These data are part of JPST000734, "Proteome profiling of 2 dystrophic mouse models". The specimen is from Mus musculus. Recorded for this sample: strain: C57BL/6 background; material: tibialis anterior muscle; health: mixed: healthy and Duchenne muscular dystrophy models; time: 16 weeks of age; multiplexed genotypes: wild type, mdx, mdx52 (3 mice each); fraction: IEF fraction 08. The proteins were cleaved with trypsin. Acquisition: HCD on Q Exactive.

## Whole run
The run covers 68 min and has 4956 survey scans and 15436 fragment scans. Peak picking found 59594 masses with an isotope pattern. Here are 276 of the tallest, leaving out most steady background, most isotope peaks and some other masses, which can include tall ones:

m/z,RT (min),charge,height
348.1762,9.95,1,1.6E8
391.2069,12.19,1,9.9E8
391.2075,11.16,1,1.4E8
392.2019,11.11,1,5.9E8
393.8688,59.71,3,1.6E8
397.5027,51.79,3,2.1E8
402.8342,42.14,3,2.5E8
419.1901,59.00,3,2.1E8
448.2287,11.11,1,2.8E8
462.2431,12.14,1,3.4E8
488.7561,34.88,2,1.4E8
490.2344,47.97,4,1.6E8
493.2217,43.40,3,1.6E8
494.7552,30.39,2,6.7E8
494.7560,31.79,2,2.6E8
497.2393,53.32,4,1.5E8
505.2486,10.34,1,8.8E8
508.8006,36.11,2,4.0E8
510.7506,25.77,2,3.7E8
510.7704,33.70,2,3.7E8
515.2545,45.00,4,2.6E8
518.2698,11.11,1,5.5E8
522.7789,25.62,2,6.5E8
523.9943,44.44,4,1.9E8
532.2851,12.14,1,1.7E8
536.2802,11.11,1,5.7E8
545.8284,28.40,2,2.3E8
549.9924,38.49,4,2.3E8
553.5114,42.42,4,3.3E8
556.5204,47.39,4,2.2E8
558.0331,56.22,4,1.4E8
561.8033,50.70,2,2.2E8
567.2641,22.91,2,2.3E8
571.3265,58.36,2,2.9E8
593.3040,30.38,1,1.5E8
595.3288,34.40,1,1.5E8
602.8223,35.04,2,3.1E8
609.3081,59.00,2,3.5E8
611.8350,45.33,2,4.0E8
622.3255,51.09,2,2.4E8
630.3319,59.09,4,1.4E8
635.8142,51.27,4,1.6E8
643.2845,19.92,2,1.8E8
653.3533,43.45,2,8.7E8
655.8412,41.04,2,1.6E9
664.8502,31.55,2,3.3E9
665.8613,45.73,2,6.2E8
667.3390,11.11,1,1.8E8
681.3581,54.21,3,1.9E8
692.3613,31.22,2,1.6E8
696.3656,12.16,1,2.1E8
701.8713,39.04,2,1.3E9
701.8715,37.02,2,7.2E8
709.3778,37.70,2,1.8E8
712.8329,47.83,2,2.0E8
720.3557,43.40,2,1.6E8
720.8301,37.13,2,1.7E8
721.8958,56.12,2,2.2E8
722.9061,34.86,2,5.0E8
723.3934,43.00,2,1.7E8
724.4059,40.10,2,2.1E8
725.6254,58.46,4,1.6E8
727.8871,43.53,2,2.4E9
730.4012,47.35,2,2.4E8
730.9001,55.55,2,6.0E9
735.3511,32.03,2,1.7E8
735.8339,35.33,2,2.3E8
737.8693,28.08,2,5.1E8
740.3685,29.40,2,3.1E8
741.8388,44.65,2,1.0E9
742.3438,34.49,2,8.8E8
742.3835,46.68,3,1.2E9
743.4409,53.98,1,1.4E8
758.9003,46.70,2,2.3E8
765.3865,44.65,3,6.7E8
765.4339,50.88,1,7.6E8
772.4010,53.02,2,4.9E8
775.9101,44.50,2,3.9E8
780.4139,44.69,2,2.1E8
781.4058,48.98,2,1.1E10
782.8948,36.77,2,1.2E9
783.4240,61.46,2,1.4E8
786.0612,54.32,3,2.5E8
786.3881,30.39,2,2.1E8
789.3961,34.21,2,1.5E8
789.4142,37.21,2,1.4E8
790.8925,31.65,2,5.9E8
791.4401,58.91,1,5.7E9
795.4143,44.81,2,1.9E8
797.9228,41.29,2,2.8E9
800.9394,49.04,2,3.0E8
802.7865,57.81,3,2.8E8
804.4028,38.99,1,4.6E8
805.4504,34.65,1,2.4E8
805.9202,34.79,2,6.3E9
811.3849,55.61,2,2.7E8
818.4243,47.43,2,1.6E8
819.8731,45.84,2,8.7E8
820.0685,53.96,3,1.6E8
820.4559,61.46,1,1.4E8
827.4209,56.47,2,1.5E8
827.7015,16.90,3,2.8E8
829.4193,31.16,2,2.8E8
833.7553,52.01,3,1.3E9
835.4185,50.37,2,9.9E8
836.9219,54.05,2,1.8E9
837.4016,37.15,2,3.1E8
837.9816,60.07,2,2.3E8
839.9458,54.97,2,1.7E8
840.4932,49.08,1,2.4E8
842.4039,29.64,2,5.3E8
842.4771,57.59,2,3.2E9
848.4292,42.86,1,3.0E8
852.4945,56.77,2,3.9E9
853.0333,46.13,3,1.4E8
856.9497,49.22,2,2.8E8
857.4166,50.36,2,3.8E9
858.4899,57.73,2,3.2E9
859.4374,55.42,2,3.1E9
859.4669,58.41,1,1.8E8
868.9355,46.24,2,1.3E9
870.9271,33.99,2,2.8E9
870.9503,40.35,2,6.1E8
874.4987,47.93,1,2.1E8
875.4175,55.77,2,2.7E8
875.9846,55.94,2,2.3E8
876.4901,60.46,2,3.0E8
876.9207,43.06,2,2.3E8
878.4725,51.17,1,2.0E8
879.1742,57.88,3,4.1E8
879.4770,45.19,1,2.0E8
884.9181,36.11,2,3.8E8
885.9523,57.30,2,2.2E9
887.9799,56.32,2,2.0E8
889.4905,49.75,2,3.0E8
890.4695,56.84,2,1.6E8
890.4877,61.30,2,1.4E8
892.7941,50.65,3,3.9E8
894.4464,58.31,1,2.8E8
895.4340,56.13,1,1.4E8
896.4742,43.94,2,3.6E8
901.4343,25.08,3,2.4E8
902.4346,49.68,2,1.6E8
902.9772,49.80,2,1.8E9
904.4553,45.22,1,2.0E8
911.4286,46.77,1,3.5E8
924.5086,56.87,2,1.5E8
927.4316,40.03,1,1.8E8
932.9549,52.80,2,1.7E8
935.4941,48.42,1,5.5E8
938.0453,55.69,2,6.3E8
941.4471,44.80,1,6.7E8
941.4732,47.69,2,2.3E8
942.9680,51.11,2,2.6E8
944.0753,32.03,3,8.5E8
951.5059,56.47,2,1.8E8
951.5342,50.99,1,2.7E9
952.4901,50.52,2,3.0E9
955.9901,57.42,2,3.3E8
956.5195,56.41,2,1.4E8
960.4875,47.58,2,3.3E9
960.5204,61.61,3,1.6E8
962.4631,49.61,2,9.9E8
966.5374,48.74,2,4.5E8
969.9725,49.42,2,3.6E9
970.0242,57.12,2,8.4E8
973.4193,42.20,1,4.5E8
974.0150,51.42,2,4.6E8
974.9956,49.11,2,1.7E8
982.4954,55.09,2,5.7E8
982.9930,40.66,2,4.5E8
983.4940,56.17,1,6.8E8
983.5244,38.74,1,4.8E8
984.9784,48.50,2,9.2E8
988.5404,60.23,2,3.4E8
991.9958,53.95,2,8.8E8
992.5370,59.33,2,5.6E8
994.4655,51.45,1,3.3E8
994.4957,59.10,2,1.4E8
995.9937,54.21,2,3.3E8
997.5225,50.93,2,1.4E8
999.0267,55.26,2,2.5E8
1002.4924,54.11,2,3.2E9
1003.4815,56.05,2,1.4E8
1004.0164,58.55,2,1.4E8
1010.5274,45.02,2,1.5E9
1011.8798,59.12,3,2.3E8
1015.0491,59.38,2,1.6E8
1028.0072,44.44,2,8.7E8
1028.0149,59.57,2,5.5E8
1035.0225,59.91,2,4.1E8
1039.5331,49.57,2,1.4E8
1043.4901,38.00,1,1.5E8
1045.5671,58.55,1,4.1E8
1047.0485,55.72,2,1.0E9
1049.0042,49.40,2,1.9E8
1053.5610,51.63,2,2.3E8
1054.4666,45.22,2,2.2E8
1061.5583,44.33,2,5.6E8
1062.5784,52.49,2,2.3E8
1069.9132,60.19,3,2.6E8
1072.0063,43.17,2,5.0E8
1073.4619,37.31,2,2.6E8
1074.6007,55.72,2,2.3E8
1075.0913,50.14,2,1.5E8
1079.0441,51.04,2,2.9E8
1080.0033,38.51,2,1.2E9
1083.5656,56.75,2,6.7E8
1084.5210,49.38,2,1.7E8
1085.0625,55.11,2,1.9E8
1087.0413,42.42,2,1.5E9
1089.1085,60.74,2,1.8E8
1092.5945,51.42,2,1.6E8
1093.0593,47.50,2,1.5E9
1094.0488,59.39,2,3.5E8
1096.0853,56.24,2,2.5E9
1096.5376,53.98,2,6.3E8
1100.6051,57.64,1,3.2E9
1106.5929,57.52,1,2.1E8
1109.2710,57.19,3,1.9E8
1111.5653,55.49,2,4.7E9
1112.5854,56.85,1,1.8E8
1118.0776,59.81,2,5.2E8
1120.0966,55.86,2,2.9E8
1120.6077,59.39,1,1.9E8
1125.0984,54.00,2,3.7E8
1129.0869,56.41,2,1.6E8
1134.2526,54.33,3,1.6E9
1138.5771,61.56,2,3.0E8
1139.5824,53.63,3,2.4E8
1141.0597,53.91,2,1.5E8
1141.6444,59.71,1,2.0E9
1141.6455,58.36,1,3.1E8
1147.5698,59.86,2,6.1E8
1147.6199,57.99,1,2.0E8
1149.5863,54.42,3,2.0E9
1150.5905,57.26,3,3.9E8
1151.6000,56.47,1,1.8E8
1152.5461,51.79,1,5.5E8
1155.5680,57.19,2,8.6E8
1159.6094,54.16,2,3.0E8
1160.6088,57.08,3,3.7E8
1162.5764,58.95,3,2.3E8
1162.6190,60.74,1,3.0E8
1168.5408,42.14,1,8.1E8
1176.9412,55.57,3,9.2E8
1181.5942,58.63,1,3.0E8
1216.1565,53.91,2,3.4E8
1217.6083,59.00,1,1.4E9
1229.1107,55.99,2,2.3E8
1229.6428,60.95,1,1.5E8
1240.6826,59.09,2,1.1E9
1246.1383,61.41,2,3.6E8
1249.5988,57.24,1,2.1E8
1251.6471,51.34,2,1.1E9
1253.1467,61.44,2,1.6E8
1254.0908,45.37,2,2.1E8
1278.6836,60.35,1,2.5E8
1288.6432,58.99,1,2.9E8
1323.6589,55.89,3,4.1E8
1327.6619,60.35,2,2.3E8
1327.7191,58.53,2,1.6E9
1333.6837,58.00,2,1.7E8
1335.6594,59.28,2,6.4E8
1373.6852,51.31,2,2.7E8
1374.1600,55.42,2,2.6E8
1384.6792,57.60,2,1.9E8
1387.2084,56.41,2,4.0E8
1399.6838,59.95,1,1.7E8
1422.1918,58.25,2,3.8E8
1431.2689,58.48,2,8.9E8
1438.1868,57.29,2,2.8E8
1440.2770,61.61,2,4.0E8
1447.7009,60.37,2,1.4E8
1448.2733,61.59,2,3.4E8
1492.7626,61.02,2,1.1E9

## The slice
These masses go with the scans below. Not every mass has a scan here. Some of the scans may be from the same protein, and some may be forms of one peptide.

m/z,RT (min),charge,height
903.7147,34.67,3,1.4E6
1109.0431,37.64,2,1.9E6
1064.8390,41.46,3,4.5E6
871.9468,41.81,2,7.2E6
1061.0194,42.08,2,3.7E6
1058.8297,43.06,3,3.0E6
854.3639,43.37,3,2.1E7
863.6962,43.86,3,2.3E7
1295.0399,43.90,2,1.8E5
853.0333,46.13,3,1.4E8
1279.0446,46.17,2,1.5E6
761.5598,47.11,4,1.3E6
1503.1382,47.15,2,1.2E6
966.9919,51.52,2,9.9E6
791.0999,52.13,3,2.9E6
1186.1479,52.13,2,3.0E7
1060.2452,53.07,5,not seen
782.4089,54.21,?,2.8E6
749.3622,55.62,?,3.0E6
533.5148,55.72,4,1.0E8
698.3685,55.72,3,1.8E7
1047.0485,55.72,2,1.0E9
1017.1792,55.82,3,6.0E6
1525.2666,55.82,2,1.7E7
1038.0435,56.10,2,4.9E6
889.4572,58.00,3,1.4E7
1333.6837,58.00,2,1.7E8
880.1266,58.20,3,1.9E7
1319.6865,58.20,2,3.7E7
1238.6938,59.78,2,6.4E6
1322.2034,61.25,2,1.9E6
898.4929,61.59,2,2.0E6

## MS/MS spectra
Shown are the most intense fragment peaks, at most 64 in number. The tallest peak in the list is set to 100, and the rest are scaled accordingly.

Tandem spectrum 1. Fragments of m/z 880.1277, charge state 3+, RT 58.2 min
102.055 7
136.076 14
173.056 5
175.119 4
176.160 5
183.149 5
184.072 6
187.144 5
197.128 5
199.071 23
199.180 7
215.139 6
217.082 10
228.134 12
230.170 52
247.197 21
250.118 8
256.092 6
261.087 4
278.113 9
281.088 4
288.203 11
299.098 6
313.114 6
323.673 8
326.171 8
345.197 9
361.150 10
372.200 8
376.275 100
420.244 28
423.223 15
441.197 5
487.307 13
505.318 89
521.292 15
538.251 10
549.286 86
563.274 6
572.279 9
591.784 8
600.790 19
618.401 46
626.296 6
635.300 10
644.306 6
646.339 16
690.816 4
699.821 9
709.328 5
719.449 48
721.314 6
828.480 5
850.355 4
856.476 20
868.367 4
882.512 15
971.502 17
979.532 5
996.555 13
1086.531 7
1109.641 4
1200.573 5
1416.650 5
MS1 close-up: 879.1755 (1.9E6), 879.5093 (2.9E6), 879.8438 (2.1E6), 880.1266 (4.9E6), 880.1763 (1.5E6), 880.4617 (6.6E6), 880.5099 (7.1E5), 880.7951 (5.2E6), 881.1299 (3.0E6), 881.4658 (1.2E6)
Match: (tmt)-W(kyn)EPPLDDGGSEIINYTLEK(tmt) - very likely, 90%
Fragment assignments: {"imm. E": 102.06, "imm. Y": 136.08, "internal-DG": 173.06, "internal-TL-CO": 187.14, "internal-TL-H2O": 197.13, "internal-SE-H2O": 199.07, "internal-TL": 215.14, "internal-SE": 217.08, "internal-IN": 228.13, "tag ion": 230.17, "internal-NY-CO": 250.12, "internal-NY": 278.11, "internal-PLD": 326.17, "y1": 376.28, "b1": 420.24, "internal-PPLD": 423.22, "internal-PLDD": 441.20, "y2-H2O": 487.31, "y2": 505.32, "a2": 521.29, "internal-PPLDD": 538.25, "b2": 549.29, "y3": 618.40, "b3": 646.34, "y4": 719.45, "a5": 828.48, "b5": 856.48, "y5": 882.51, "b6": 971.50, "y6-NH3": 979.53, "y6": 996.56, "b7": 1086.53, "y7": 1109.64, "b9": 1200.57, "b11": 1416.65}

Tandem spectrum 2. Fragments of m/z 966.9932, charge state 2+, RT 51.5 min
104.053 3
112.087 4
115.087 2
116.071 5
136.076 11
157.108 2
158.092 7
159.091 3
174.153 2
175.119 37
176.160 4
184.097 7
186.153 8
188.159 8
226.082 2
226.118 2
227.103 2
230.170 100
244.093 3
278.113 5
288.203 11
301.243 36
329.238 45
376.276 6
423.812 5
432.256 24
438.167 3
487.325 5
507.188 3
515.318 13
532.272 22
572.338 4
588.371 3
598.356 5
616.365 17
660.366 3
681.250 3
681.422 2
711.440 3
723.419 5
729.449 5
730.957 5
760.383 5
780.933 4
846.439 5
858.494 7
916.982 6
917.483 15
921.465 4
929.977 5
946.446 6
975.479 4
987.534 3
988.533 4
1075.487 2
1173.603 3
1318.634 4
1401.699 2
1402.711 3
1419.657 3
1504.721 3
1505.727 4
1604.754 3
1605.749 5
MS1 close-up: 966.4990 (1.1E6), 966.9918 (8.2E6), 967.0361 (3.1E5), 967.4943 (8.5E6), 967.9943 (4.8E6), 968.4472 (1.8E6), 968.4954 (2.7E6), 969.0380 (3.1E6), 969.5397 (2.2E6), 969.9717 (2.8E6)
Match: (tmt)-VWTIEEGELDK(succ)ER - very likely, 85%; else none of these - long shot, 15%
Fragment assignments: {"imm. R-NH3": 112.09, "y1-H2O": 157.11, "y1-NH3": 158.09, "imm. W": 159.09, "y1": 175.12, "tag ion": 230.17, "a1": 301.24, "b1": 329.24, "a2": 487.33, "b2": 515.32, "y3": 532.27, "a3": 588.37, "b3-H2O": 598.36, "b3": 616.37, "b4-H2O": 711.44, "b4": 729.45, "y5": 760.38, "b5": 858.49, "y7": 946.45, "b6": 987.53, "b6 iso1": 988.53, "y8": 1075.49, "b8": 1173.60, "b10": 1401.70, "b10 iso1": 1402.71, "y12": 1604.75, "y12 iso1": 1605.75}

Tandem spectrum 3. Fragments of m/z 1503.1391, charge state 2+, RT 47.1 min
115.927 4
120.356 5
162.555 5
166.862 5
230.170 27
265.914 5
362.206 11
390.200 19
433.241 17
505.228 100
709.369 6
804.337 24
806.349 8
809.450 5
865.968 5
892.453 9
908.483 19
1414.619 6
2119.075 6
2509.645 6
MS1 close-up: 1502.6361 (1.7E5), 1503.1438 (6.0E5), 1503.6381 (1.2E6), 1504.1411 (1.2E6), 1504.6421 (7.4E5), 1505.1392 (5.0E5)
Match: (tmt)-C(cam)DPSDVGEYQC(cam)IIANEGGSC(cam)AC(cam)SAR - toss-up, 60%; else none of these - toss-up, 40%
Fragment assignments: {"tag ion": 230.17, "a1": 362.21, "b1": 390.20, "b2": 505.23, "b5": 804.34}

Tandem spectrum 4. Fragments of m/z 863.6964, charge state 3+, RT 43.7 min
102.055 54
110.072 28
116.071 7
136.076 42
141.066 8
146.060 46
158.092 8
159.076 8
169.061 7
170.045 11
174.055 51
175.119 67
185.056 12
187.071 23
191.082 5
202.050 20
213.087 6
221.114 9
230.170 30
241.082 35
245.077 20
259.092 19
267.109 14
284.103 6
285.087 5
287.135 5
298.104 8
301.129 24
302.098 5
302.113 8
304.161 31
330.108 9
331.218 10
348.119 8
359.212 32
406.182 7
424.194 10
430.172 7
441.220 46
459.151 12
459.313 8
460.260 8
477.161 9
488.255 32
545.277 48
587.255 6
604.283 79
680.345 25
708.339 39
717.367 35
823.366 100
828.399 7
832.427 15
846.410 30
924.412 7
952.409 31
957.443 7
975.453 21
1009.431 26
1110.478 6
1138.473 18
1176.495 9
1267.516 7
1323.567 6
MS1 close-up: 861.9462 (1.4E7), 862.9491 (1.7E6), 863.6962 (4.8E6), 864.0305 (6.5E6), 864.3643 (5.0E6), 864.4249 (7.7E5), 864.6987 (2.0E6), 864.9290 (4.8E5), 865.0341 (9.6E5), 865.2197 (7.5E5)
Match: (tmt)-EEGYDEGEEEW(diox)EEIYHER - very likely, 90%
Fragment assignments: {"imm. E": 102.06, "imm. H": 110.07, "imm. Y": 136.08, "y1-NH3": 158.09, "internal-EG-CO": 159.08, "internal-EG-H2O": 169.06, "y1": 175.12, "internal-EG": 187.07, "y3++": 221.11, "tag ion": 230.17, "internal-EE-H2O": 241.08, "internal-DE": 245.08, "internal-EE": 259.09, "internal-HE": 267.11, "y2-NH3": 287.14, "internal-YH": 301.13, "internal-DEG": 302.10, "y2": 304.16, "internal-EW(diox)-H2O": 330.11, "a1": 331.22, "internal-EW(diox)": 348.12, "b1": 359.21, "y3-NH3": 424.19, "internal-YHE": 430.17, "y3": 441.22, "internal-EEW(diox)-H2O": 459.15, "a2": 460.26, "internal-EEW(diox)": 477.16, "b2": 488.26, "b3": 545.28, "y4-NH3": 587.26, "y4": 604.28, "a4": 680.35, "b4": 708.34, "y5": 717.37, "b5": 823.37, "y6-H2O": 828.40, "y6": 846.41, "a6": 924.41, "b6": 952.41, "y7-H2O": 957.44, "y7": 975.45, "b7": 1009.43, "a8": 1110.48, "b8": 1138.47, "y8-NH3": 1176.50, "b9": 1267.52}

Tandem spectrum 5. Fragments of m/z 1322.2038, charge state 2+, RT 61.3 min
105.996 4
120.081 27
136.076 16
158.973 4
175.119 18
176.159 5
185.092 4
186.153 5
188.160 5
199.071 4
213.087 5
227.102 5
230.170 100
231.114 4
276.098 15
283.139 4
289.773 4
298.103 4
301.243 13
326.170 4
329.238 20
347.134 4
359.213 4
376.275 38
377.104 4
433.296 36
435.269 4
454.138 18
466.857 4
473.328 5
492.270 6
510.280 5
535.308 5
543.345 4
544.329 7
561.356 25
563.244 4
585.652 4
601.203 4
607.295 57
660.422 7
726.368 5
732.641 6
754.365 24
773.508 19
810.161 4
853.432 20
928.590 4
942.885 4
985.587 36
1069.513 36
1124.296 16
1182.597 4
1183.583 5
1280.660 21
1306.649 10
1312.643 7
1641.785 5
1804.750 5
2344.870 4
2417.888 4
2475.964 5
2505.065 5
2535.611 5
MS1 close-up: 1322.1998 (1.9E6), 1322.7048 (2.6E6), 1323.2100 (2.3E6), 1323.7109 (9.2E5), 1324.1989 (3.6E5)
Match: (tmt)-VM(diox)DFVTDLEFTVPDLVQGK(tmt) - very likely, 90%
Fragment assignments: {"imm. F": 120.08, "internal-PD-CO": 185.09, "internal-PD": 213.09, "tag ion": 230.17, "a1": 301.24, "internal-PDL": 326.17, "b1": 329.24, "y1": 376.28, "y2": 433.30, "b2": 492.27, "y3-H2O": 543.35, "y3-NH3": 544.33, "y3": 561.36, "b3": 607.30, "y4": 660.42, "a4": 726.37, "b4": 754.37, "y5": 773.51, "b5": 853.43, "y7": 985.59, "b7": 1069.51, "b8": 1182.60}

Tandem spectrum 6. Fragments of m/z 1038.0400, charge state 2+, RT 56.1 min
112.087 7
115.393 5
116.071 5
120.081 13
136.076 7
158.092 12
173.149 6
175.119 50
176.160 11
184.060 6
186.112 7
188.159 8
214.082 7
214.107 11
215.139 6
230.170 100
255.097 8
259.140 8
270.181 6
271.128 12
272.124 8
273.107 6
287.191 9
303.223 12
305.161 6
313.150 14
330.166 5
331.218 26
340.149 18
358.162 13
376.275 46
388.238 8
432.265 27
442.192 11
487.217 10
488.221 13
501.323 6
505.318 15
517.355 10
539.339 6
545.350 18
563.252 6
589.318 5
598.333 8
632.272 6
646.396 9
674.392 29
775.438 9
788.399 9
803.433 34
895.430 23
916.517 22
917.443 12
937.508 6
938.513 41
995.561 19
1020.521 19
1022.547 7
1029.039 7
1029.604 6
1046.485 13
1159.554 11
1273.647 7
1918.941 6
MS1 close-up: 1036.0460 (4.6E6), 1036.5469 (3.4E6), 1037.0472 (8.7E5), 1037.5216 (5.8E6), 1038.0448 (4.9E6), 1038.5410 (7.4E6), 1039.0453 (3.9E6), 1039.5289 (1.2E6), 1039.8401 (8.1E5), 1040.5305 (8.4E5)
Match: (tmt)-TTLEELLEED(-h2o)GEEK(tmt) - likely, 70%; else (tmt)-TTLEELLEEDGE(-h2o)EK(tmt) - long shot, 20%
Too few site-determining ions to place the modification firmly.
Fragment assignments (first sequence): {"tag ion": 230.17, "a1": 303.22, "b1": 331.22, "y1": 376.28, "b2": 432.27, "y2": 505.32, "a3": 517.36, "b3": 545.35, "a4": 646.40, "b4": 674.39, "a5": 775.44, "y5": 788.40, "b5": 803.43, "b6": 916.52, "y6": 917.44, "prec-H2O++": 1029.04, "b7": 1029.60, "y7": 1046.49}

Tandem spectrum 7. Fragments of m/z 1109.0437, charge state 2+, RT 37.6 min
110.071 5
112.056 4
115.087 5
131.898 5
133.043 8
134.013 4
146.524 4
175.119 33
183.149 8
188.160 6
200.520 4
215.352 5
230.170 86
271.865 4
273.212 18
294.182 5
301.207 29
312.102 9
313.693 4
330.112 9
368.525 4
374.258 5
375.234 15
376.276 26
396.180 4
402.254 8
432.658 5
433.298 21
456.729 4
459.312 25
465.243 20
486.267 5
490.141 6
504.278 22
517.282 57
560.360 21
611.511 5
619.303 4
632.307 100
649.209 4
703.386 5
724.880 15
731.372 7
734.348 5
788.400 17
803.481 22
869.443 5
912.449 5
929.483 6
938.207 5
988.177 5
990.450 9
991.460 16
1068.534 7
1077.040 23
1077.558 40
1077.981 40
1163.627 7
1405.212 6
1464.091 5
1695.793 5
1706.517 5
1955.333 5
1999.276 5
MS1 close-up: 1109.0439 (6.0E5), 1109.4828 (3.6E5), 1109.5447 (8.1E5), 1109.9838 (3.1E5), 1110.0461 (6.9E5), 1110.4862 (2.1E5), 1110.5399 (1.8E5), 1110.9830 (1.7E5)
Match: (tmt)-ATN(deam)DVGSDTC(cam)VGSVTM(ox)K(tmt) - near certain, 99%
Fragment assignments: {"imm. C(cam)": 133.04, "tag ion": 230.17, "a1": 273.21, "b1": 301.21, "a2": 374.26, "y1": 376.28, "b2": 402.25, "y2-CH4SO": 459.31, "b3": 517.28, "y3-CH4SO": 560.36, "b4": 632.31, "a5": 703.39, "b5": 731.37, "b6": 788.40, "y6-CH4SO": 803.48, "b8": 990.45, "prec-CH4SO++": 1077.04, "y9-CH4SO": 1163.63}

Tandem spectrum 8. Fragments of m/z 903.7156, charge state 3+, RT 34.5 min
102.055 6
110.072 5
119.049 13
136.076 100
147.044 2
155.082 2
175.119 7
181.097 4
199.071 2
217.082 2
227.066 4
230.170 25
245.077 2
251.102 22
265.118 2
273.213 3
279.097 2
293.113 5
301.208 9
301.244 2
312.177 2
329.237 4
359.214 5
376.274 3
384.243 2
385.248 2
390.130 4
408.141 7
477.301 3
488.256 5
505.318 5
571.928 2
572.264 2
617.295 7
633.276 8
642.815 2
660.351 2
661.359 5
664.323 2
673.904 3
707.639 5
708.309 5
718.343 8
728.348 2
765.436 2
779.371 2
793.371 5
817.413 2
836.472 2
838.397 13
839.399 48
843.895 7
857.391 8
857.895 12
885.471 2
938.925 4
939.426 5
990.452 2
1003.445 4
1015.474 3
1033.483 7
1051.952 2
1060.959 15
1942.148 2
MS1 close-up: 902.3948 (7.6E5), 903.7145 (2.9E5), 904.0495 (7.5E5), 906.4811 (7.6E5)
Match: (tmt)-EEETVSEHREEEYEDYEDY - very likely, 90%
Fragment assignments: {"imm. E": 102.06, "imm. H": 110.07, "imm. Y": 136.08, "internal-SE-H2O": 199.07, "internal-SE": 217.08, "internal-ED-H2O": 227.07, "tag ion": 230.17, "internal-ED": 245.08, "internal-EY-CO": 265.12, "y2-H2O": 279.10, "internal-EY": 293.11, "b1": 359.21, "y3-H2O": 408.14, "b2": 488.26, "b3": 617.30, "b4": 718.34, "b10++": 728.35, "b5": 817.41, "b12++": 857.39, "b12++ iso1": 857.90, "b13++": 938.93, "b13++ iso1": 939.43, "b14++": 1003.45, "b7-H2O": 1015.47, "b7": 1033.48, "b15-H2O++": 1051.95, "b15++": 1060.96}

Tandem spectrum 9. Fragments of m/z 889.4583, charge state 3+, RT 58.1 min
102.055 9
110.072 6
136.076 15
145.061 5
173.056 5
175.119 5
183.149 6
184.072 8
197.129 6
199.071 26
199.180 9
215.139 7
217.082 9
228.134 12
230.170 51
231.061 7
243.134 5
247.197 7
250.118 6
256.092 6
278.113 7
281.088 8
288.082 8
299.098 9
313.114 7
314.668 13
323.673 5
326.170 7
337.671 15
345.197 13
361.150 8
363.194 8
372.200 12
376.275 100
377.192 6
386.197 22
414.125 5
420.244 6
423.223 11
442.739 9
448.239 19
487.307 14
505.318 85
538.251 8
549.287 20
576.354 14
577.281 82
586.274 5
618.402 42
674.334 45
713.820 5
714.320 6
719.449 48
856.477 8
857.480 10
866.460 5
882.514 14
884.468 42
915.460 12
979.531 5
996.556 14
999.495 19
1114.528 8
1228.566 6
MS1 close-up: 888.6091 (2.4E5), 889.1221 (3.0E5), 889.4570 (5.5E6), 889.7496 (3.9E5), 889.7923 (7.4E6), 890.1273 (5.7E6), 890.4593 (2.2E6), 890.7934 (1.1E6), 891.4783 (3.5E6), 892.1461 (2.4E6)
Relative to scan 1, this peptide measures about 27.99 Da heavier. The peaks in common include that scan's y1, y2, y3, y4, y5 and y6. Moved by the same mass: scan 1's b1 to 448.24, b2 to 577.28, b3 to 674.33, b5 to 884.47, b6 to 999.50.
Match: (tmt)-W(diox)EPPLDDGGSEIINYTLEK(tmt) - very likely, 90%
Fragment assignments: {"imm. E": 102.06, "imm. Y": 136.08, "internal-GS": 145.06, "internal-DG": 173.06, "internal-TL-H2O": 197.13, "internal-SE-H2O": 199.07, "internal-TL": 215.14, "internal-SE": 217.08, "internal-IN": 228.13, "tag ion": 230.17, "internal-DD": 231.06, "internal-EI": 243.13, "internal-NY-CO": 250.12, "internal-NY": 278.11, "internal-DDG": 288.08, "internal-PLD": 326.17, "y1": 376.28, "a1": 420.24, "internal-PPLD": 423.22, "b1": 448.24, "y2-H2O": 487.31, "y2": 505.32, "internal-PPLDD": 538.25, "a2": 549.29, "b2": 577.28, "y3": 618.40, "b3": 674.33, "y4": 719.45, "a5": 856.48, "b5-H2O": 866.46, "y5": 882.51, "b5": 884.47, "y6-NH3": 979.53, "y6": 996.56, "b6": 999.50, "b7": 1114.53, "b9": 1228.57}

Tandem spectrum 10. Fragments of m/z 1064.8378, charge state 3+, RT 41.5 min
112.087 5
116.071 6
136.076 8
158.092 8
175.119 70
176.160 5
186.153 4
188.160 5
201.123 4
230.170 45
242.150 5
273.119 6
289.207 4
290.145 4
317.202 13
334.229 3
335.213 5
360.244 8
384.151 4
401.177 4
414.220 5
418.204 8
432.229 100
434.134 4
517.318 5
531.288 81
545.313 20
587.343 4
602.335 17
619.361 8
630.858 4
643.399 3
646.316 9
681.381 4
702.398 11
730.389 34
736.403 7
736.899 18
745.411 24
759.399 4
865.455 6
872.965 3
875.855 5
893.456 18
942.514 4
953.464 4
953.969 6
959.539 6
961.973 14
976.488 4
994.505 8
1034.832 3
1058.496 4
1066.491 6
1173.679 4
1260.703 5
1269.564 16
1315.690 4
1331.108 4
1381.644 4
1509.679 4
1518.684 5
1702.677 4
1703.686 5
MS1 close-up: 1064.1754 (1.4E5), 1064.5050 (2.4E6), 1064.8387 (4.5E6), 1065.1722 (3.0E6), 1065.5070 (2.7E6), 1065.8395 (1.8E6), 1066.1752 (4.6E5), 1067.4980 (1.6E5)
Match: (tmt)-SDIGQYTC(cam)DC(cam)GTDQTSGK(tmt)LDIEDR - very likely, 90%
Fragment assignments: {"imm. R-NH3": 112.09, "imm. Y": 136.08, "y1-NH3": 158.09, "y1": 175.12, "tag ion": 230.17, "y2-NH3": 273.12, "a1": 289.21, "y2": 290.15, "b1": 317.20, "y3-H2O": 401.18, "b2-H2O": 414.22, "b2": 432.23, "internal-DC(cam)GT": 434.13, "a3": 517.32, "b3": 545.31, "b4": 602.34, "internal-GK(tmt)LD": 643.40, "a5": 702.40, "b5": 730.39, "y11-H2O++": 736.90, "a6": 865.46, "b6": 893.46, "y15-H2O++": 953.46, "y15-H2O++ iso1": 953.97, "b7-H2O": 976.49, "b7": 994.51, "b9": 1269.56, "b20++": 1331.11, "b23++": 1509.68, "b13": 1702.68, "b13 iso1": 1703.69}

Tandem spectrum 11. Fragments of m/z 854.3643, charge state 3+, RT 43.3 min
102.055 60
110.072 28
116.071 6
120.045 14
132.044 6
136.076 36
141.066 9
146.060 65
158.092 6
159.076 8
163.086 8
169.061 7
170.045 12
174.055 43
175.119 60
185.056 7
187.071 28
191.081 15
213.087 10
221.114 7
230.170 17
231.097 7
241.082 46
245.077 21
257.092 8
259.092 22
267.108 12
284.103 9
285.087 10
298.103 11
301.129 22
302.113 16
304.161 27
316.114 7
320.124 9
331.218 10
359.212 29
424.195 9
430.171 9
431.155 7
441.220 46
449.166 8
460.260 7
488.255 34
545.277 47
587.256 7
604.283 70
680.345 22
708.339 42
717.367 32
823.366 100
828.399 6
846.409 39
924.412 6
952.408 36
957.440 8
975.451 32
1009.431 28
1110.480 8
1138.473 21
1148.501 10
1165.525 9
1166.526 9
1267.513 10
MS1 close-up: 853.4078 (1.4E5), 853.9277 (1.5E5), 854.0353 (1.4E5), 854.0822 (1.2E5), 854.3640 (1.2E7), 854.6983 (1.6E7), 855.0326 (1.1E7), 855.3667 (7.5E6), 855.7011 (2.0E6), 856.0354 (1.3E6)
Relative to scan 4, this peptide measures about 28.00 Da lighter. The peaks in common include scan 4's y1, y2, y3, y3++, y4, y5, y6 and y7.
Match: (tmt)-EEGYDEGEEEW(kyn)EEIYHER - very likely, 90%
Fragment assignments: {"imm. E": 102.06, "imm. H": 110.07, "imm. Y": 136.08, "y1-NH3": 158.09, "internal-EG-CO": 159.08, "internal-EG-H2O": 169.06, "y1": 175.12, "internal-EG": 187.07, "y3++": 221.11, "tag ion": 230.17, "internal-EE-CO": 231.10, "internal-EE-H2O": 241.08, "internal-DE": 245.08, "internal-EE": 259.09, "internal-HE": 267.11, "internal-EGE-H2O": 298.10, "internal-YH": 301.13, "internal-EW(kyn)-H2O": 302.11, "y2": 304.16, "internal-EGE": 316.11, "internal-EW(kyn)": 320.12, "a1": 331.22, "b1": 359.21, "y3-NH3": 424.20, "internal-YHE": 430.17, "internal-EEW(kyn)-H2O": 431.16, "y3": 441.22, "internal-EEW(kyn)": 449.17, "a2": 460.26, "b2": 488.26, "b3": 545.28, "y4-NH3": 587.26, "y4": 604.28, "a4": 680.35, "b4": 708.34, "y5": 717.37, "b5": 823.37, "y6-H2O": 828.40, "y6": 846.41, "a6": 924.41, "b6": 952.41, "y7-H2O": 957.44, "y7": 975.45, "b7": 1009.43, "a8": 1110.48, "b8": 1138.47, "y8-NH3": 1148.50, "y8": 1165.53, "y8 iso1": 1166.53, "b9": 1267.51}

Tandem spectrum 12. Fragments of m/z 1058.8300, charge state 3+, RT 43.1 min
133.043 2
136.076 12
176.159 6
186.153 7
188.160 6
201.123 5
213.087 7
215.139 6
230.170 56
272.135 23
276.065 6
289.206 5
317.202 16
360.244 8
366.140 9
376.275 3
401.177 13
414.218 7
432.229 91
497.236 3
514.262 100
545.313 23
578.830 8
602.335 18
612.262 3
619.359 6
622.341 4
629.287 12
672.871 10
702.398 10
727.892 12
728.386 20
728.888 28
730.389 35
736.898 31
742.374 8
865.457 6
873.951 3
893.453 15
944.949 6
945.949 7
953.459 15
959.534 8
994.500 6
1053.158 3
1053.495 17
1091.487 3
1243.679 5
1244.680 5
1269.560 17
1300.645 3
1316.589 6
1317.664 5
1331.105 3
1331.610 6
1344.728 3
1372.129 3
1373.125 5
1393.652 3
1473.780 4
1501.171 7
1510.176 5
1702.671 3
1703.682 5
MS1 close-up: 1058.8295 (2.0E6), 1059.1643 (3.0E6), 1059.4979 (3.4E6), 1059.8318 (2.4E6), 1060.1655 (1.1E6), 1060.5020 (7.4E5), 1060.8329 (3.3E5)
Relative to scan 10, the neutral mass is about 18.02 Da lighter. Recurring here: that scan's b3, b4, b5, b6, b7, b9, b13 and b20++.
Match: (tmt)-SDIGQYTC(cam)DC(cam)GTDQTSGK(tmt)LDIED(-h2o)R - very likely, 85%; else none of these - long shot, 15%
Fragment assignments: {"imm. C(cam)": 133.04, "imm. Y": 136.08, "tag ion": 230.17, "y2": 272.14, "internal-C(cam)D": 276.07, "a1": 289.21, "b1": 317.20, "y3": 401.18, "b2-H2O": 414.22, "b2": 432.23, "y4-NH3": 497.24, "y4": 514.26, "b3": 545.31, "y8++": 578.83, "b4": 602.34, "y5-NH3": 612.26, "y9++": 622.34, "y5": 629.29, "y10++": 672.87, "a5": 702.40, "y11-H2O++": 727.89, "y11-NH3++": 728.39, "y11-NH3++ iso1": 728.89, "b5": 730.39, "y11++": 736.90, "y6": 742.37, "a6": 865.46, "b6": 893.45, "y15-NH3++": 944.95, "y15++": 953.46, "b7": 994.50, "prec-NH3+++": 1053.16, "y9": 1243.68, "y9 iso1": 1244.68, "b9": 1269.56, "b20++": 1331.11, "b20++ iso1": 1331.61, "y10": 1344.73, "y22++": 1372.13, "b13": 1702.67}

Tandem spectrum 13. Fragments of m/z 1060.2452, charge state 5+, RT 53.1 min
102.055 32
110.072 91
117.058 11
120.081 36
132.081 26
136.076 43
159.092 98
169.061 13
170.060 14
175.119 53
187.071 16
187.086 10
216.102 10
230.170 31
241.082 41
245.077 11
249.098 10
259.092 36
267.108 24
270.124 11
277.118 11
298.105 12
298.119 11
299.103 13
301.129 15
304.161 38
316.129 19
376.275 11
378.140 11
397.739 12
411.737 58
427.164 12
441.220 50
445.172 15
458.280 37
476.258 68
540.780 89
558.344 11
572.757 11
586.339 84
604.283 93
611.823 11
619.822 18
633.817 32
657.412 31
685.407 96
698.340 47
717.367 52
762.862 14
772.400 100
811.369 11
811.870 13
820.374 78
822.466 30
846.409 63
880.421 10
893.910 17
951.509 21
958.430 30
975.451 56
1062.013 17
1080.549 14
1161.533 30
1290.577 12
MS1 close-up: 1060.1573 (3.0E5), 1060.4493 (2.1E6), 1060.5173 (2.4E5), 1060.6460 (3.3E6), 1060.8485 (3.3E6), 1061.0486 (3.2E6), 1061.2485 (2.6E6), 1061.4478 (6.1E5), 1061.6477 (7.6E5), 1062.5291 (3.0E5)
Relative to scan 4, this peptide measures about 2708.12 Da heavier. Shared peaks include scan 4's y1, y2, y3, y4, y5, y6 and y7.
Match: (tmt)-K(succ)QVHEEWEEDFEEGQEYYEREEGYDEGEEEWEEIYHER - very likely, 90%
Fragment assignments: {"imm. E": 102.06, "imm. H": 110.07, "imm. F": 120.08, "imm. Y": 136.08, "imm. W": 159.09, "internal-EG-H2O": 169.06, "y1": 175.12, "internal-EG": 187.07, "tag ion": 230.17, "internal-EE-H2O": 241.08, "internal-ED": 245.08, "internal-HE-H2O": 249.10, "internal-EE": 259.09, "internal-HE": 267.11, "internal-FE": 277.12, "internal-EW-H2O": 298.12, "internal-YH": 301.13, "y2": 304.16, "internal-EW": 316.13, "b4++": 411.74, "internal-EEW-H2O": 427.16, "y3": 441.22, "internal-EEW": 445.17, "b1": 458.28, "b5++": 476.26, "b6++": 540.78, "a2": 558.34, "y8-NH3++": 572.76, "b2": 586.34, "y4": 604.28, "b7++": 633.82, "a3": 657.41, "b3": 685.41, "b8++": 698.34, "y5": 717.37, "b9++": 762.86, "b10-H2O++": 811.37, "b10-H2O++ iso1": 811.87, "b10++": 820.37, "b4": 822.47, "y6": 846.41, "b11++": 893.91, "b5": 951.51, "b12++": 958.43, "y7": 975.45, "b6": 1080.55, "y8": 1161.53, "y9": 1290.58}

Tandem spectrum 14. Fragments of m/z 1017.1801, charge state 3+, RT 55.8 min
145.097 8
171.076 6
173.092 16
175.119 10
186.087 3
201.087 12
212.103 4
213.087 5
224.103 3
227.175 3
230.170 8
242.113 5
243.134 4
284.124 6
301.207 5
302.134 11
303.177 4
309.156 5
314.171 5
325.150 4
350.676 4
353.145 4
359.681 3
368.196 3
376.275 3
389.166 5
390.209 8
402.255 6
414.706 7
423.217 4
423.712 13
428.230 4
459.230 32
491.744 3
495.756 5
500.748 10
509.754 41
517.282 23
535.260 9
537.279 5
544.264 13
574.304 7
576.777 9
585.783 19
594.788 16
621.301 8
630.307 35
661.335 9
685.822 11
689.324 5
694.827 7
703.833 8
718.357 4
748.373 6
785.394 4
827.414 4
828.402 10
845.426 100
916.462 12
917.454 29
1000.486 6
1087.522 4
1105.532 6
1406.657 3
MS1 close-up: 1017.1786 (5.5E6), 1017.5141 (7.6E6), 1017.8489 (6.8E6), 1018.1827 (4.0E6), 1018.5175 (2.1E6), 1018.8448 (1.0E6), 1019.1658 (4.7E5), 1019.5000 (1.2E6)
Match: (tmt)-ATN(deam)GSGQATSTAELLVTAETAPPNFSQR - near certain, 99%
Fragment assignments: {"internal-AT-CO": 145.10, "internal-AT": 173.09, "y1": 175.12, "internal-GQ": 186.09, "internal-AE": 201.09, "internal-PN": 212.10, "internal-LL": 227.18, "tag ion": 230.17, "internal-EL": 243.13, "internal-TAE-H2O": 284.12, "b1": 301.21, "internal-TAE": 302.13, "y2": 303.18, "internal-PPN": 309.16, "internal-AEL": 314.17, "internal-STAE": 389.17, "y3": 390.21, "b2": 402.26, "y7-NH3++": 414.71, "y7++": 423.22, "y9-NH3++": 500.75, "b3": 517.28, "y4": 537.28, "b4": 574.30, "b5": 661.34, "b6": 718.36, "y6": 748.37, "y7-H2O": 827.41, "b7-H2O": 828.40, "y7": 845.43, "y8": 916.46, "b8": 917.45, "b9-H2O": 1000.49, "b10-H2O": 1087.52, "b10": 1105.53, "b13": 1406.66}

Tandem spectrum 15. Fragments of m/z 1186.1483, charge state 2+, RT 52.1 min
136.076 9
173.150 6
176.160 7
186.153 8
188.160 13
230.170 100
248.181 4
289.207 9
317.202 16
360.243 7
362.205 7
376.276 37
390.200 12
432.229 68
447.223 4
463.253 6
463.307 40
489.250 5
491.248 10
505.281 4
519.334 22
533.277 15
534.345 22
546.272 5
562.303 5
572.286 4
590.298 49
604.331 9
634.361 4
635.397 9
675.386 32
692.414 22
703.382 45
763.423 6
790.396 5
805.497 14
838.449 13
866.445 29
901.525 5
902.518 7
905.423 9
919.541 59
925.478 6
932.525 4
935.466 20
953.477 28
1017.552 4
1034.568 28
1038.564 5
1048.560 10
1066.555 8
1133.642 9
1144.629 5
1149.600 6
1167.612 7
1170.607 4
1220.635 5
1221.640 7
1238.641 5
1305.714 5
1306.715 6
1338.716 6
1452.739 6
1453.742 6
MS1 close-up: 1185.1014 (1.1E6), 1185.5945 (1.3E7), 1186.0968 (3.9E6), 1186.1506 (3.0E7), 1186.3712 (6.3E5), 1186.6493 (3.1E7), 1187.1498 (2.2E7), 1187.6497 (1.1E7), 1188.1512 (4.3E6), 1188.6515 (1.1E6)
Match: (tmt)-SDTGLYSITAVN(deam)NLGTASK(tmt) - very likely, 90%
Fragment assignments: {"imm. Y": 136.08, "tag ion": 230.17, "a1": 289.21, "b1": 317.20, "y1": 376.28, "b2": 432.23, "y2": 463.31, "a3": 505.28, "b3": 533.28, "y3": 534.35, "a4": 562.30, "b4-H2O": 572.29, "b4": 590.30, "y4": 635.40, "y5-NH3": 675.39, "y5": 692.41, "b5": 703.38, "y6": 805.50, "a6": 838.45, "b6": 866.45, "y7-H2O": 901.53, "y7-NH3": 902.52, "y7": 919.54, "a7": 925.48, "b7-H2O": 935.47, "b7": 953.48, "y8": 1034.57, "a8": 1038.56, "b8-H2O": 1048.56, "b8": 1066.56, "y9": 1133.64, "b9-H2O": 1149.60, "b9": 1167.61, "b10-H2O": 1220.64, "b10-H2O iso1": 1221.64, "b10": 1238.64, "y11": 1305.71, "y11 iso1": 1306.72, "b12": 1452.74, "b12 iso1": 1453.74}

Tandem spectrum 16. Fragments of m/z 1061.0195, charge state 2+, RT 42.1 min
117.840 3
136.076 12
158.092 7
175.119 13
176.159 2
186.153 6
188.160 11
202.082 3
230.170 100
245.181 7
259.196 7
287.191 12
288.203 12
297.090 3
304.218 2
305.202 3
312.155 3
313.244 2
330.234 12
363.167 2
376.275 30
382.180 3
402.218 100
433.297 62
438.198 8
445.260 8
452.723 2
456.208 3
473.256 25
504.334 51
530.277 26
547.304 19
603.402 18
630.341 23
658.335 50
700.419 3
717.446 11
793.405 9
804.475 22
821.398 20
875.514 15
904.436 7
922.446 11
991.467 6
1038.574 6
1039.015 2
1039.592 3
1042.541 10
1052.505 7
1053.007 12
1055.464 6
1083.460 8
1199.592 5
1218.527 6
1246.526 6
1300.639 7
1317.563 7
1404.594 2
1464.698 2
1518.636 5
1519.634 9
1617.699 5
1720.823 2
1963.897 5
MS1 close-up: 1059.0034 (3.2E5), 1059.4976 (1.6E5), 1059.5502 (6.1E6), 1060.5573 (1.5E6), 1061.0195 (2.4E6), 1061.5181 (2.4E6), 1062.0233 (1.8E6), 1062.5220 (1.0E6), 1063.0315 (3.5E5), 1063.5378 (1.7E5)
Match: unknown

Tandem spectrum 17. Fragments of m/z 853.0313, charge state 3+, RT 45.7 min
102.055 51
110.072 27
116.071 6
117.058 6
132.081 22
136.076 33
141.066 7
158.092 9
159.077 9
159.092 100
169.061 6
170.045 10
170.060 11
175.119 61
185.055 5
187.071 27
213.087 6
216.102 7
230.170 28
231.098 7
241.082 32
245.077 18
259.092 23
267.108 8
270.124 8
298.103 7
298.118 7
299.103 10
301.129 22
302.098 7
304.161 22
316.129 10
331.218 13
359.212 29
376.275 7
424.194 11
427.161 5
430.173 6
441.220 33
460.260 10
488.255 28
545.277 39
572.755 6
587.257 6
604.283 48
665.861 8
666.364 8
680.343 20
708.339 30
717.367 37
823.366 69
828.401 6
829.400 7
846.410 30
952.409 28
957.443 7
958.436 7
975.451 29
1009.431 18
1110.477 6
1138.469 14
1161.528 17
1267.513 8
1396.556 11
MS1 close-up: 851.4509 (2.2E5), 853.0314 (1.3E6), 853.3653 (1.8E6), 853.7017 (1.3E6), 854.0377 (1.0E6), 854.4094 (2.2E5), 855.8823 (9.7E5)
Relative to scan 11, this peptide measures about 4.00 Da lighter. The peaks in common include that scan's b9, y1, y2, y3, y4, y5, y6 and y7. Shifted by that mass: that scan's y8 to 1161.53.
Match: (tmt)-EEGYDEGEEEWEEIYHER - near certain, 99%
Fragment assignments: {"imm. E": 102.06, "imm. H": 110.07, "imm. Y": 136.08, "y1-NH3": 158.09, "internal-EG-CO": 159.08, "imm. W": 159.09, "internal-EG-H2O": 169.06, "y1": 175.12, "internal-EG": 187.07, "tag ion": 230.17, "internal-EE-CO": 231.10, "internal-EE-H2O": 241.08, "internal-DE": 245.08, "internal-EE": 259.09, "internal-HE": 267.11, "internal-EW-H2O": 298.12, "internal-YH": 301.13, "internal-DEG": 302.10, "y2": 304.16, "internal-EW": 316.13, "a1": 331.22, "b1": 359.21, "y3-NH3": 424.19, "internal-YHE": 430.17, "y3": 441.22, "a2": 460.26, "b2": 488.26, "b3": 545.28, "y8-NH3++": 572.76, "y4-NH3": 587.26, "y4": 604.28, "a4": 680.34, "b4": 708.34, "y5": 717.37, "b5": 823.37, "y6-H2O": 828.40, "y6-H2O iso1": 829.40, "y6": 846.41, "b6": 952.41, "y7-H2O": 957.44, "y7": 975.45, "b7": 1009.43, "a8": 1110.48, "b8": 1138.47, "y8": 1161.53, "b9": 1267.51, "b10": 1396.56}

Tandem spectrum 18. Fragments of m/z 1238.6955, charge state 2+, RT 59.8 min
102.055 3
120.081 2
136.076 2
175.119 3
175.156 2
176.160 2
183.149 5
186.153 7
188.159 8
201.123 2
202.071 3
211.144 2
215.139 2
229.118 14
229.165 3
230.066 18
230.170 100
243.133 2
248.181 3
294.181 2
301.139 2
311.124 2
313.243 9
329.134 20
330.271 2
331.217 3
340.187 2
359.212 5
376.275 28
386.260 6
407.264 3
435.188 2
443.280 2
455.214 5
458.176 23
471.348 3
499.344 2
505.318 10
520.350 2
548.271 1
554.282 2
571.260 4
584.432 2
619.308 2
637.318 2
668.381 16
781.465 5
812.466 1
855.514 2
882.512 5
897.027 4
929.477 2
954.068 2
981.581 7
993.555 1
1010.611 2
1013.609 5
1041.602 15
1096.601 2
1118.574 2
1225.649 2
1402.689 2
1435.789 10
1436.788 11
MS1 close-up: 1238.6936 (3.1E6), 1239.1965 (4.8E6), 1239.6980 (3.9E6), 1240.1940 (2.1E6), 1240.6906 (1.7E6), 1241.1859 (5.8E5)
Match: (tmt)-EVELLK(succ)PIEDVTIYEK(tmt) - very likely, 90%
Fragment assignments: {"imm. E": 102.06, "imm. Y": 136.08, "tag ion": 230.17, "a1": 331.22, "internal-PIE": 340.19, "b1": 359.21, "y1": 376.28, "internal-PIED": 455.21, "y2": 505.32, "internal-PIEDV": 554.28, "y3": 668.38, "y4": 781.47, "y5": 882.51, "y6": 981.58, "a6": 1013.61, "b6": 1041.60, "y7": 1096.60, "y8": 1225.65, "y10": 1435.79, "y10 iso1": 1436.79}

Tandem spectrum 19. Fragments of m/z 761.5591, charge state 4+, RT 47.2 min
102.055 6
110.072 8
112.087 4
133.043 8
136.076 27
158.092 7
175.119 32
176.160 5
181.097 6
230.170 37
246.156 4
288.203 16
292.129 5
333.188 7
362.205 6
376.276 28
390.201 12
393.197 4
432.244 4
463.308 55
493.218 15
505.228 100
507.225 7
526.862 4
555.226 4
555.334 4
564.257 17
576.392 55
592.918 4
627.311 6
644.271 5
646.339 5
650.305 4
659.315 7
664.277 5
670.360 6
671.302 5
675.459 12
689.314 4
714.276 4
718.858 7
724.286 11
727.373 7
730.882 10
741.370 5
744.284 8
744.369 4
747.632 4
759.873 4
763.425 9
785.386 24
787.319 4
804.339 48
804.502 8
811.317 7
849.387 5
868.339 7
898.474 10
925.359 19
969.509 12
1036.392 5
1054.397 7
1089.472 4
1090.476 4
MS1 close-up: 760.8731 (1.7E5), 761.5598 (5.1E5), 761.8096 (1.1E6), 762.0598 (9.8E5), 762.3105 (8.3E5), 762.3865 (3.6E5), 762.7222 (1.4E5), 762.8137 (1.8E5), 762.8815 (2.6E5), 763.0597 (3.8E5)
Match: (tmt)-C(cam)DPSDVGEYQC(cam)IIANEGGSC(cam)AC(cam)SAR plus a calcium ion in place of two protons (+37.947 Da), site not determined - very likely, 90%
Fragment assignments: {"imm. E": 102.06, "imm. R-NH3": 112.09, "imm. C(cam)": 133.04, "imm. Y": 136.08, "y1-NH3": 158.09, "y1": 175.12, "tag ion": 230.17, "y2": 246.16, "internal-YQ": 292.13, "y3": 333.19, "a1": 362.21, "b1": 390.20, "y4": 493.22, "b2": 505.23, "y5": 564.26, "b4-H2O": 671.30, "b4": 689.31, "y6": 724.29, "b5": 804.34, "y7": 811.32, "y8": 868.34, "y9": 925.36, "b8": 1089.47, "b8 iso1": 1090.48}

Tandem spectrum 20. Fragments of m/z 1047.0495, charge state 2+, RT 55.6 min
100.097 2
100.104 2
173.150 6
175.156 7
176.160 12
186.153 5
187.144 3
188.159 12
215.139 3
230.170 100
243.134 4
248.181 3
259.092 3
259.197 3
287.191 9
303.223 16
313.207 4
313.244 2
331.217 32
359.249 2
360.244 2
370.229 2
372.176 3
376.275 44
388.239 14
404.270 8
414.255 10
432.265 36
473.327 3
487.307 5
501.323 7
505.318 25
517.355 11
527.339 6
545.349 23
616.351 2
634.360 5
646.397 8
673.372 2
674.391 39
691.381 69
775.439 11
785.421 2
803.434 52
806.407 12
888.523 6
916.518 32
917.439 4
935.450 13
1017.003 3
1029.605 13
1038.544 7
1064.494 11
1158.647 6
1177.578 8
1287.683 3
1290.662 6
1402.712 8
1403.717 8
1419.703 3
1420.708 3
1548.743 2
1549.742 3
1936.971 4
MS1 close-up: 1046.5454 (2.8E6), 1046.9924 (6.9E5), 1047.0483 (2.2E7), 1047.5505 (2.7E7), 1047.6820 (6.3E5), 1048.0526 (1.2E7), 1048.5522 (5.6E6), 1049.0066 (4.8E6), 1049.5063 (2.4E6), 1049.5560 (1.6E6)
Match: (tmt)-TTLEELLEEDGEEK(tmt) - near certain, 99%
Fragment assignments: {"internal-TL-CO": 187.14, "internal-TL": 215.14, "tag ion": 230.17, "internal-LE": 243.13, "internal-EE": 259.09, "a1": 303.22, "b1": 331.22, "y1-NH3": 359.25, "internal-LEE": 372.18, "y1": 376.28, "a2": 404.27, "b2-H2O": 414.26, "b2": 432.27, "y2-H2O": 487.31, "y2": 505.32, "a3": 517.36, "b3-H2O": 527.34, "b3": 545.35, "y3-H2O": 616.35, "y3": 634.36, "a4": 646.40, "y4-H2O": 673.37, "b4": 674.39, "y4": 691.38, "a5": 775.44, "b5-H2O": 785.42, "b5": 803.43, "y5": 806.41, "a6": 888.52, "b6": 916.52, "y6-H2O": 917.44, "y6": 935.45, "b7": 1029.61, "prec-NH3++": 1038.54, "y7": 1064.49, "b8": 1158.65, "y8": 1177.58, "b9": 1287.68, "y9": 1290.66, "b10": 1402.71, "b10 iso1": 1403.72, "y10": 1419.70, "y10 iso1": 1420.71, "y11": 1548.74, "y11 iso1": 1549.74}

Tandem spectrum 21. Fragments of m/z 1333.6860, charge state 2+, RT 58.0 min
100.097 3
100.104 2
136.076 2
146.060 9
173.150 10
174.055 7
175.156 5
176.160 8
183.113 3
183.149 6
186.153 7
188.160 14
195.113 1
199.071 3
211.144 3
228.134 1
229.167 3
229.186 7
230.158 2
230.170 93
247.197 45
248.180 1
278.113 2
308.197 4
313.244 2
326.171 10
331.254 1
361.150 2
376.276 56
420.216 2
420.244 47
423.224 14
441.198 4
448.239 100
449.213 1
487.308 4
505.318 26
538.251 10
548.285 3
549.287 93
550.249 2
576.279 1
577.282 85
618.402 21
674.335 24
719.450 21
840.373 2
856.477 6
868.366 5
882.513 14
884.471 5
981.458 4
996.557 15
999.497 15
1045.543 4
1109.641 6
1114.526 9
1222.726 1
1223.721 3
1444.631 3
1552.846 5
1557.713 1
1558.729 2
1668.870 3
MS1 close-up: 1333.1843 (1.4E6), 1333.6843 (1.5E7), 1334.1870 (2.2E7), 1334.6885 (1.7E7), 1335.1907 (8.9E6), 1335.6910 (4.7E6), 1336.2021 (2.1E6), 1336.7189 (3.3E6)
Same neutral mass as scan 9, at another charge and at about the same time. Shared peaks include that scan's b6, b7, y1, y2, y3, y4, y5 and y6.
Match: (tmt)-W(diox)EPPLDDGGSEIINYTLEK(tmt) - very likely, 90%
Fragment assignments: {"imm. Y": 136.08, "internal-PL-CO": 183.15, "internal-PP": 195.11, "internal-PL": 211.14, "internal-IN": 228.13, "tag ion": 230.17, "internal-NY": 278.11, "internal-PPL": 308.20, "internal-PLD": 326.17, "y1": 376.28, "a1": 420.24, "internal-PPLD": 423.22, "internal-PLDD": 441.20, "b1": 448.24, "y2-H2O": 487.31, "y2": 505.32, "internal-PPLDD": 538.25, "a2": 549.29, "b2": 577.28, "y3": 618.40, "b3": 674.34, "y4": 719.45, "a5": 856.48, "y5": 882.51, "b5": 884.47, "y6": 996.56, "b6": 999.50, "y17++": 1045.54, "y7": 1109.64, "b7": 1114.53, "y8": 1222.73, "b11": 1444.63, "y12": 1552.85, "b12": 1557.71, "b12 iso1": 1558.73}

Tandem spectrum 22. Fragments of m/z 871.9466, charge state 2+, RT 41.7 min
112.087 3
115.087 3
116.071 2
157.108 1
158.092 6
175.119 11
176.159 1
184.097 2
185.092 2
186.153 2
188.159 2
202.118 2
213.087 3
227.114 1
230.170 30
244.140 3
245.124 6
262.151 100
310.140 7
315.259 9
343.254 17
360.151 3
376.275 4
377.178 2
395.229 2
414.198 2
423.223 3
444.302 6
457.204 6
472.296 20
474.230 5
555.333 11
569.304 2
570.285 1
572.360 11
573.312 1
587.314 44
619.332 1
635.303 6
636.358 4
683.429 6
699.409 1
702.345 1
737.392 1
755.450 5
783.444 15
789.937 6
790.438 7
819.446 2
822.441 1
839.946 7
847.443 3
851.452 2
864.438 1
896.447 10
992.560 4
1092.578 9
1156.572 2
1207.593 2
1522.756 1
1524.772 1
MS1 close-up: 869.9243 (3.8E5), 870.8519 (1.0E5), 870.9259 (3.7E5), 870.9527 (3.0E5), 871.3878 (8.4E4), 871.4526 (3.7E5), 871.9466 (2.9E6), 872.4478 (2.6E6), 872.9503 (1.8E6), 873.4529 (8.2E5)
Match: (tmt)-LEM(ox)K(succ)PPDIPDSR - very likely, 90%
Fragment assignments: {"imm. R-NH3": 112.09, "y1-H2O": 157.11, "y1-NH3": 158.09, "y1": 175.12, "internal-PD-CO": 185.09, "internal-PD": 213.09, "tag ion": 230.17, "y2-H2O": 244.14, "y2-NH3": 245.12, "y2": 262.15, "internal-PPD": 310.14, "a1": 315.26, "b1": 343.25, "y3-NH3": 360.15, "y3": 377.18, "internal-K(succ)PP": 423.22, "a2": 444.30, "y4-NH3": 457.20, "b2": 472.30, "y4": 474.23, "b3-CH4SO": 555.33, "y5-H2O": 569.30, "y5-NH3": 570.29, "y5": 587.31, "b3": 619.33, "internal-PPDIPD": 635.30, "y6": 702.35, "b4-CH4SO": 783.44, "a4": 819.45, "prec-CH4SO++": 839.95, "b4": 847.44, "y8": 896.45, "b7-CH4SO": 1092.58, "b7": 1156.57, "y10-CH4SO": 1207.59}

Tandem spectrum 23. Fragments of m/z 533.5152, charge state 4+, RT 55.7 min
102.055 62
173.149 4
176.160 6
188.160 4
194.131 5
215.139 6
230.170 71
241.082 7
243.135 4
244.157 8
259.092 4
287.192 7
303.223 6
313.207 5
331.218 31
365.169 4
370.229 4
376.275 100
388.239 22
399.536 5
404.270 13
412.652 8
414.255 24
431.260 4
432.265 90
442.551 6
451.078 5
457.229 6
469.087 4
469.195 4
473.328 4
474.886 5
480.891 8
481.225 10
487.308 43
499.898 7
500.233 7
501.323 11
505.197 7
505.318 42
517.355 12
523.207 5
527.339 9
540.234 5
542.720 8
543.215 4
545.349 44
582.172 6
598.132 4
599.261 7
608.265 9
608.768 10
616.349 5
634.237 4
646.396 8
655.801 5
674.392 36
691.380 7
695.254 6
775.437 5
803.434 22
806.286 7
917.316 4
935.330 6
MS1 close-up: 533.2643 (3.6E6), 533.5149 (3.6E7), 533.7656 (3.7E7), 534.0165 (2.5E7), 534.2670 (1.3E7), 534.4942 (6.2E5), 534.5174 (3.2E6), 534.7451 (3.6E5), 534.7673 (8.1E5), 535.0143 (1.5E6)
Relative to scan 20, this peptide measures about 37.95 Da heavier. Shared peaks include that scan's b1, b2, b3, b4, b5, y1, y2 and y4.
Match: (tmt)-TTLEELLEEDGEEK(tmt) plus a calcium ion in place of two protons (+37.947 Da), site not determined - very likely, 90%
Fragment assignments: {"imm. E": 102.06, "internal-TL": 215.14, "tag ion": 230.17, "internal-EE-H2O": 241.08, "internal-LE": 243.14, "y2-H2O++": 244.16, "internal-EE": 259.09, "a1": 303.22, "b1": 331.22, "y1": 376.28, "a2": 404.27, "b2-H2O": 414.26, "b2": 432.27, "internal-EED(ca)G": 469.09, "y2-H2O": 487.31, "y2": 505.32, "a3": 517.36, "b3-H2O": 527.34, "y7-H2O++": 542.72, "y7-NH3++": 543.22, "b3": 545.35, "y8-H2O++": 599.26, "y8++": 608.27, "y8++ iso1": 608.77, "y3-H2O": 616.35, "a4": 646.40, "y9-H2O++": 655.80, "b4": 674.39, "y4": 691.38, "a5": 775.44, "b5": 803.43}

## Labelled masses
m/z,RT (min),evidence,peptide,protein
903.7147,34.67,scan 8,(tmt)-EEETVSEHREEEYEDYEDY,Ttn
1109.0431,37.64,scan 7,(tmt)-ATN(deam)DVGSDTC(cam)VGSVTM(ox)K(tmt),Ttn
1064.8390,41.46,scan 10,(tmt)-SDIGQYTC(cam)DC(cam)GTDQTSGK(tmt)LDIEDR,Ttn
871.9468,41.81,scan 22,(tmt)-LEM(ox)K(succ)PPDIPDSR,Ttn
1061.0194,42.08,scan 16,unknown,-
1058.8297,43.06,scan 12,(tmt)-SDIGQYTC(cam)DC(cam)GTDQTSGK(tmt)LDIED(-h2o)R,Ttn
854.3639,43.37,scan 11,(tmt)-EEGYDEGEEEW(kyn)EEIYHER,Ttn
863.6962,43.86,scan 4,(tmt)-EEGYDEGEEEW(diox)EEIYHER,Ttn
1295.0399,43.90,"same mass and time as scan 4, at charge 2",(tmt)-EEGYDEGEEEW(diox)EEIYHER,Ttn
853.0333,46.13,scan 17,(tmt)-EEGYDEGEEEWEEIYHER,Ttn
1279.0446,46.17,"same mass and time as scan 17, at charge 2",(tmt)-EEGYDEGEEEWEEIYHER,Ttn
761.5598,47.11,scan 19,"(tmt)-C(cam)DPSDVGEYQC(cam)IIANEGGSC(cam)AC(cam)SAR and a calcium ion in place of two protons (+37.947 Da), position not fixed by the fragments",Ttn
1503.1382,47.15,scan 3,(tmt)-C(cam)DPSDVGEYQC(cam)IIANEGGSC(cam)AC(cam)SAR (uncertain),"Ttn, if the peptide is right"
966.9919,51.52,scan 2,(tmt)-VWTIEEGELDK(succ)ER,Ttn
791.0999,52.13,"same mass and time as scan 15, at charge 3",(tmt)-SDTGLYSITAVN(deam)NLGTASK(tmt),Ttn
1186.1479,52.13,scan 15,(tmt)-SDTGLYSITAVN(deam)NLGTASK(tmt),Ttn
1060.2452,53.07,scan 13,(tmt)-K(succ)QVHEEWEEDFEEGQEYYEREEGYDEGEEEWEEIYHER,Ttn
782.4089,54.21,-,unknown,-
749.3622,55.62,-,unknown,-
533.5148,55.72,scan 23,"(tmt)-TTLEELLEEDGEEK(tmt), carrying a calcium ion in place of two protons (+37.947 Da) at an undetermined site",Ttn
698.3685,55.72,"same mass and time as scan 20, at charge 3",(tmt)-TTLEELLEEDGEEK(tmt),Ttn
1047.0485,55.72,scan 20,(tmt)-TTLEELLEEDGEEK(tmt),Ttn
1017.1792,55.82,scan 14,(tmt)-ATN(deam)GSGQATSTAELLVTAETAPPNFSQR,Ttn
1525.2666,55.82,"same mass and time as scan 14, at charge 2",(tmt)-ATN(deam)GSGQATSTAELLVTAETAPPNFSQR,Ttn
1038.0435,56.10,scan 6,(tmt)-TTLEELLEED(-h2o)GEEK(tmt) (site uncertain),Ttn
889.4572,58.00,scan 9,(tmt)-W(diox)EPPLDDGGSEIINYTLEK(tmt),Ttn
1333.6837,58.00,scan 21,(tmt)-W(diox)EPPLDDGGSEIINYTLEK(tmt),Ttn
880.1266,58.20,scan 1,(tmt)-W(kyn)EPPLDDGGSEIINYTLEK(tmt),Ttn
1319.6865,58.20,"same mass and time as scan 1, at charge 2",(tmt)-W(kyn)EPPLDDGGSEIINYTLEK(tmt),Ttn
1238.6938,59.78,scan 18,(tmt)-EVELLK(succ)PIEDVTIYEK(tmt),Ttn
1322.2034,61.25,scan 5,(tmt)-VM(diox)DFVTDLEFTVPDLVQGK(tmt),Ttn
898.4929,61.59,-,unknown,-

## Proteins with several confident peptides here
- Scans 1, 2, 4, 5, 6, 7, 8, 9, 10, 11, 12, 13, 14, 15, 17, 18, 19, 20, 21, 22 and 23: 14 peptides of Titin (Ttn, A2ASS6). These scans cover residues 82-109, 1267-1280, 5905-5929, 8361-8377, 9818-9829, 9997-10034, 10606-10624, 13185-13200, 13871-13894, 15326-15344, 16611-16629, 16926-16938 and 17978-17996 of its 35213 residues. Scan 3 may belong here too.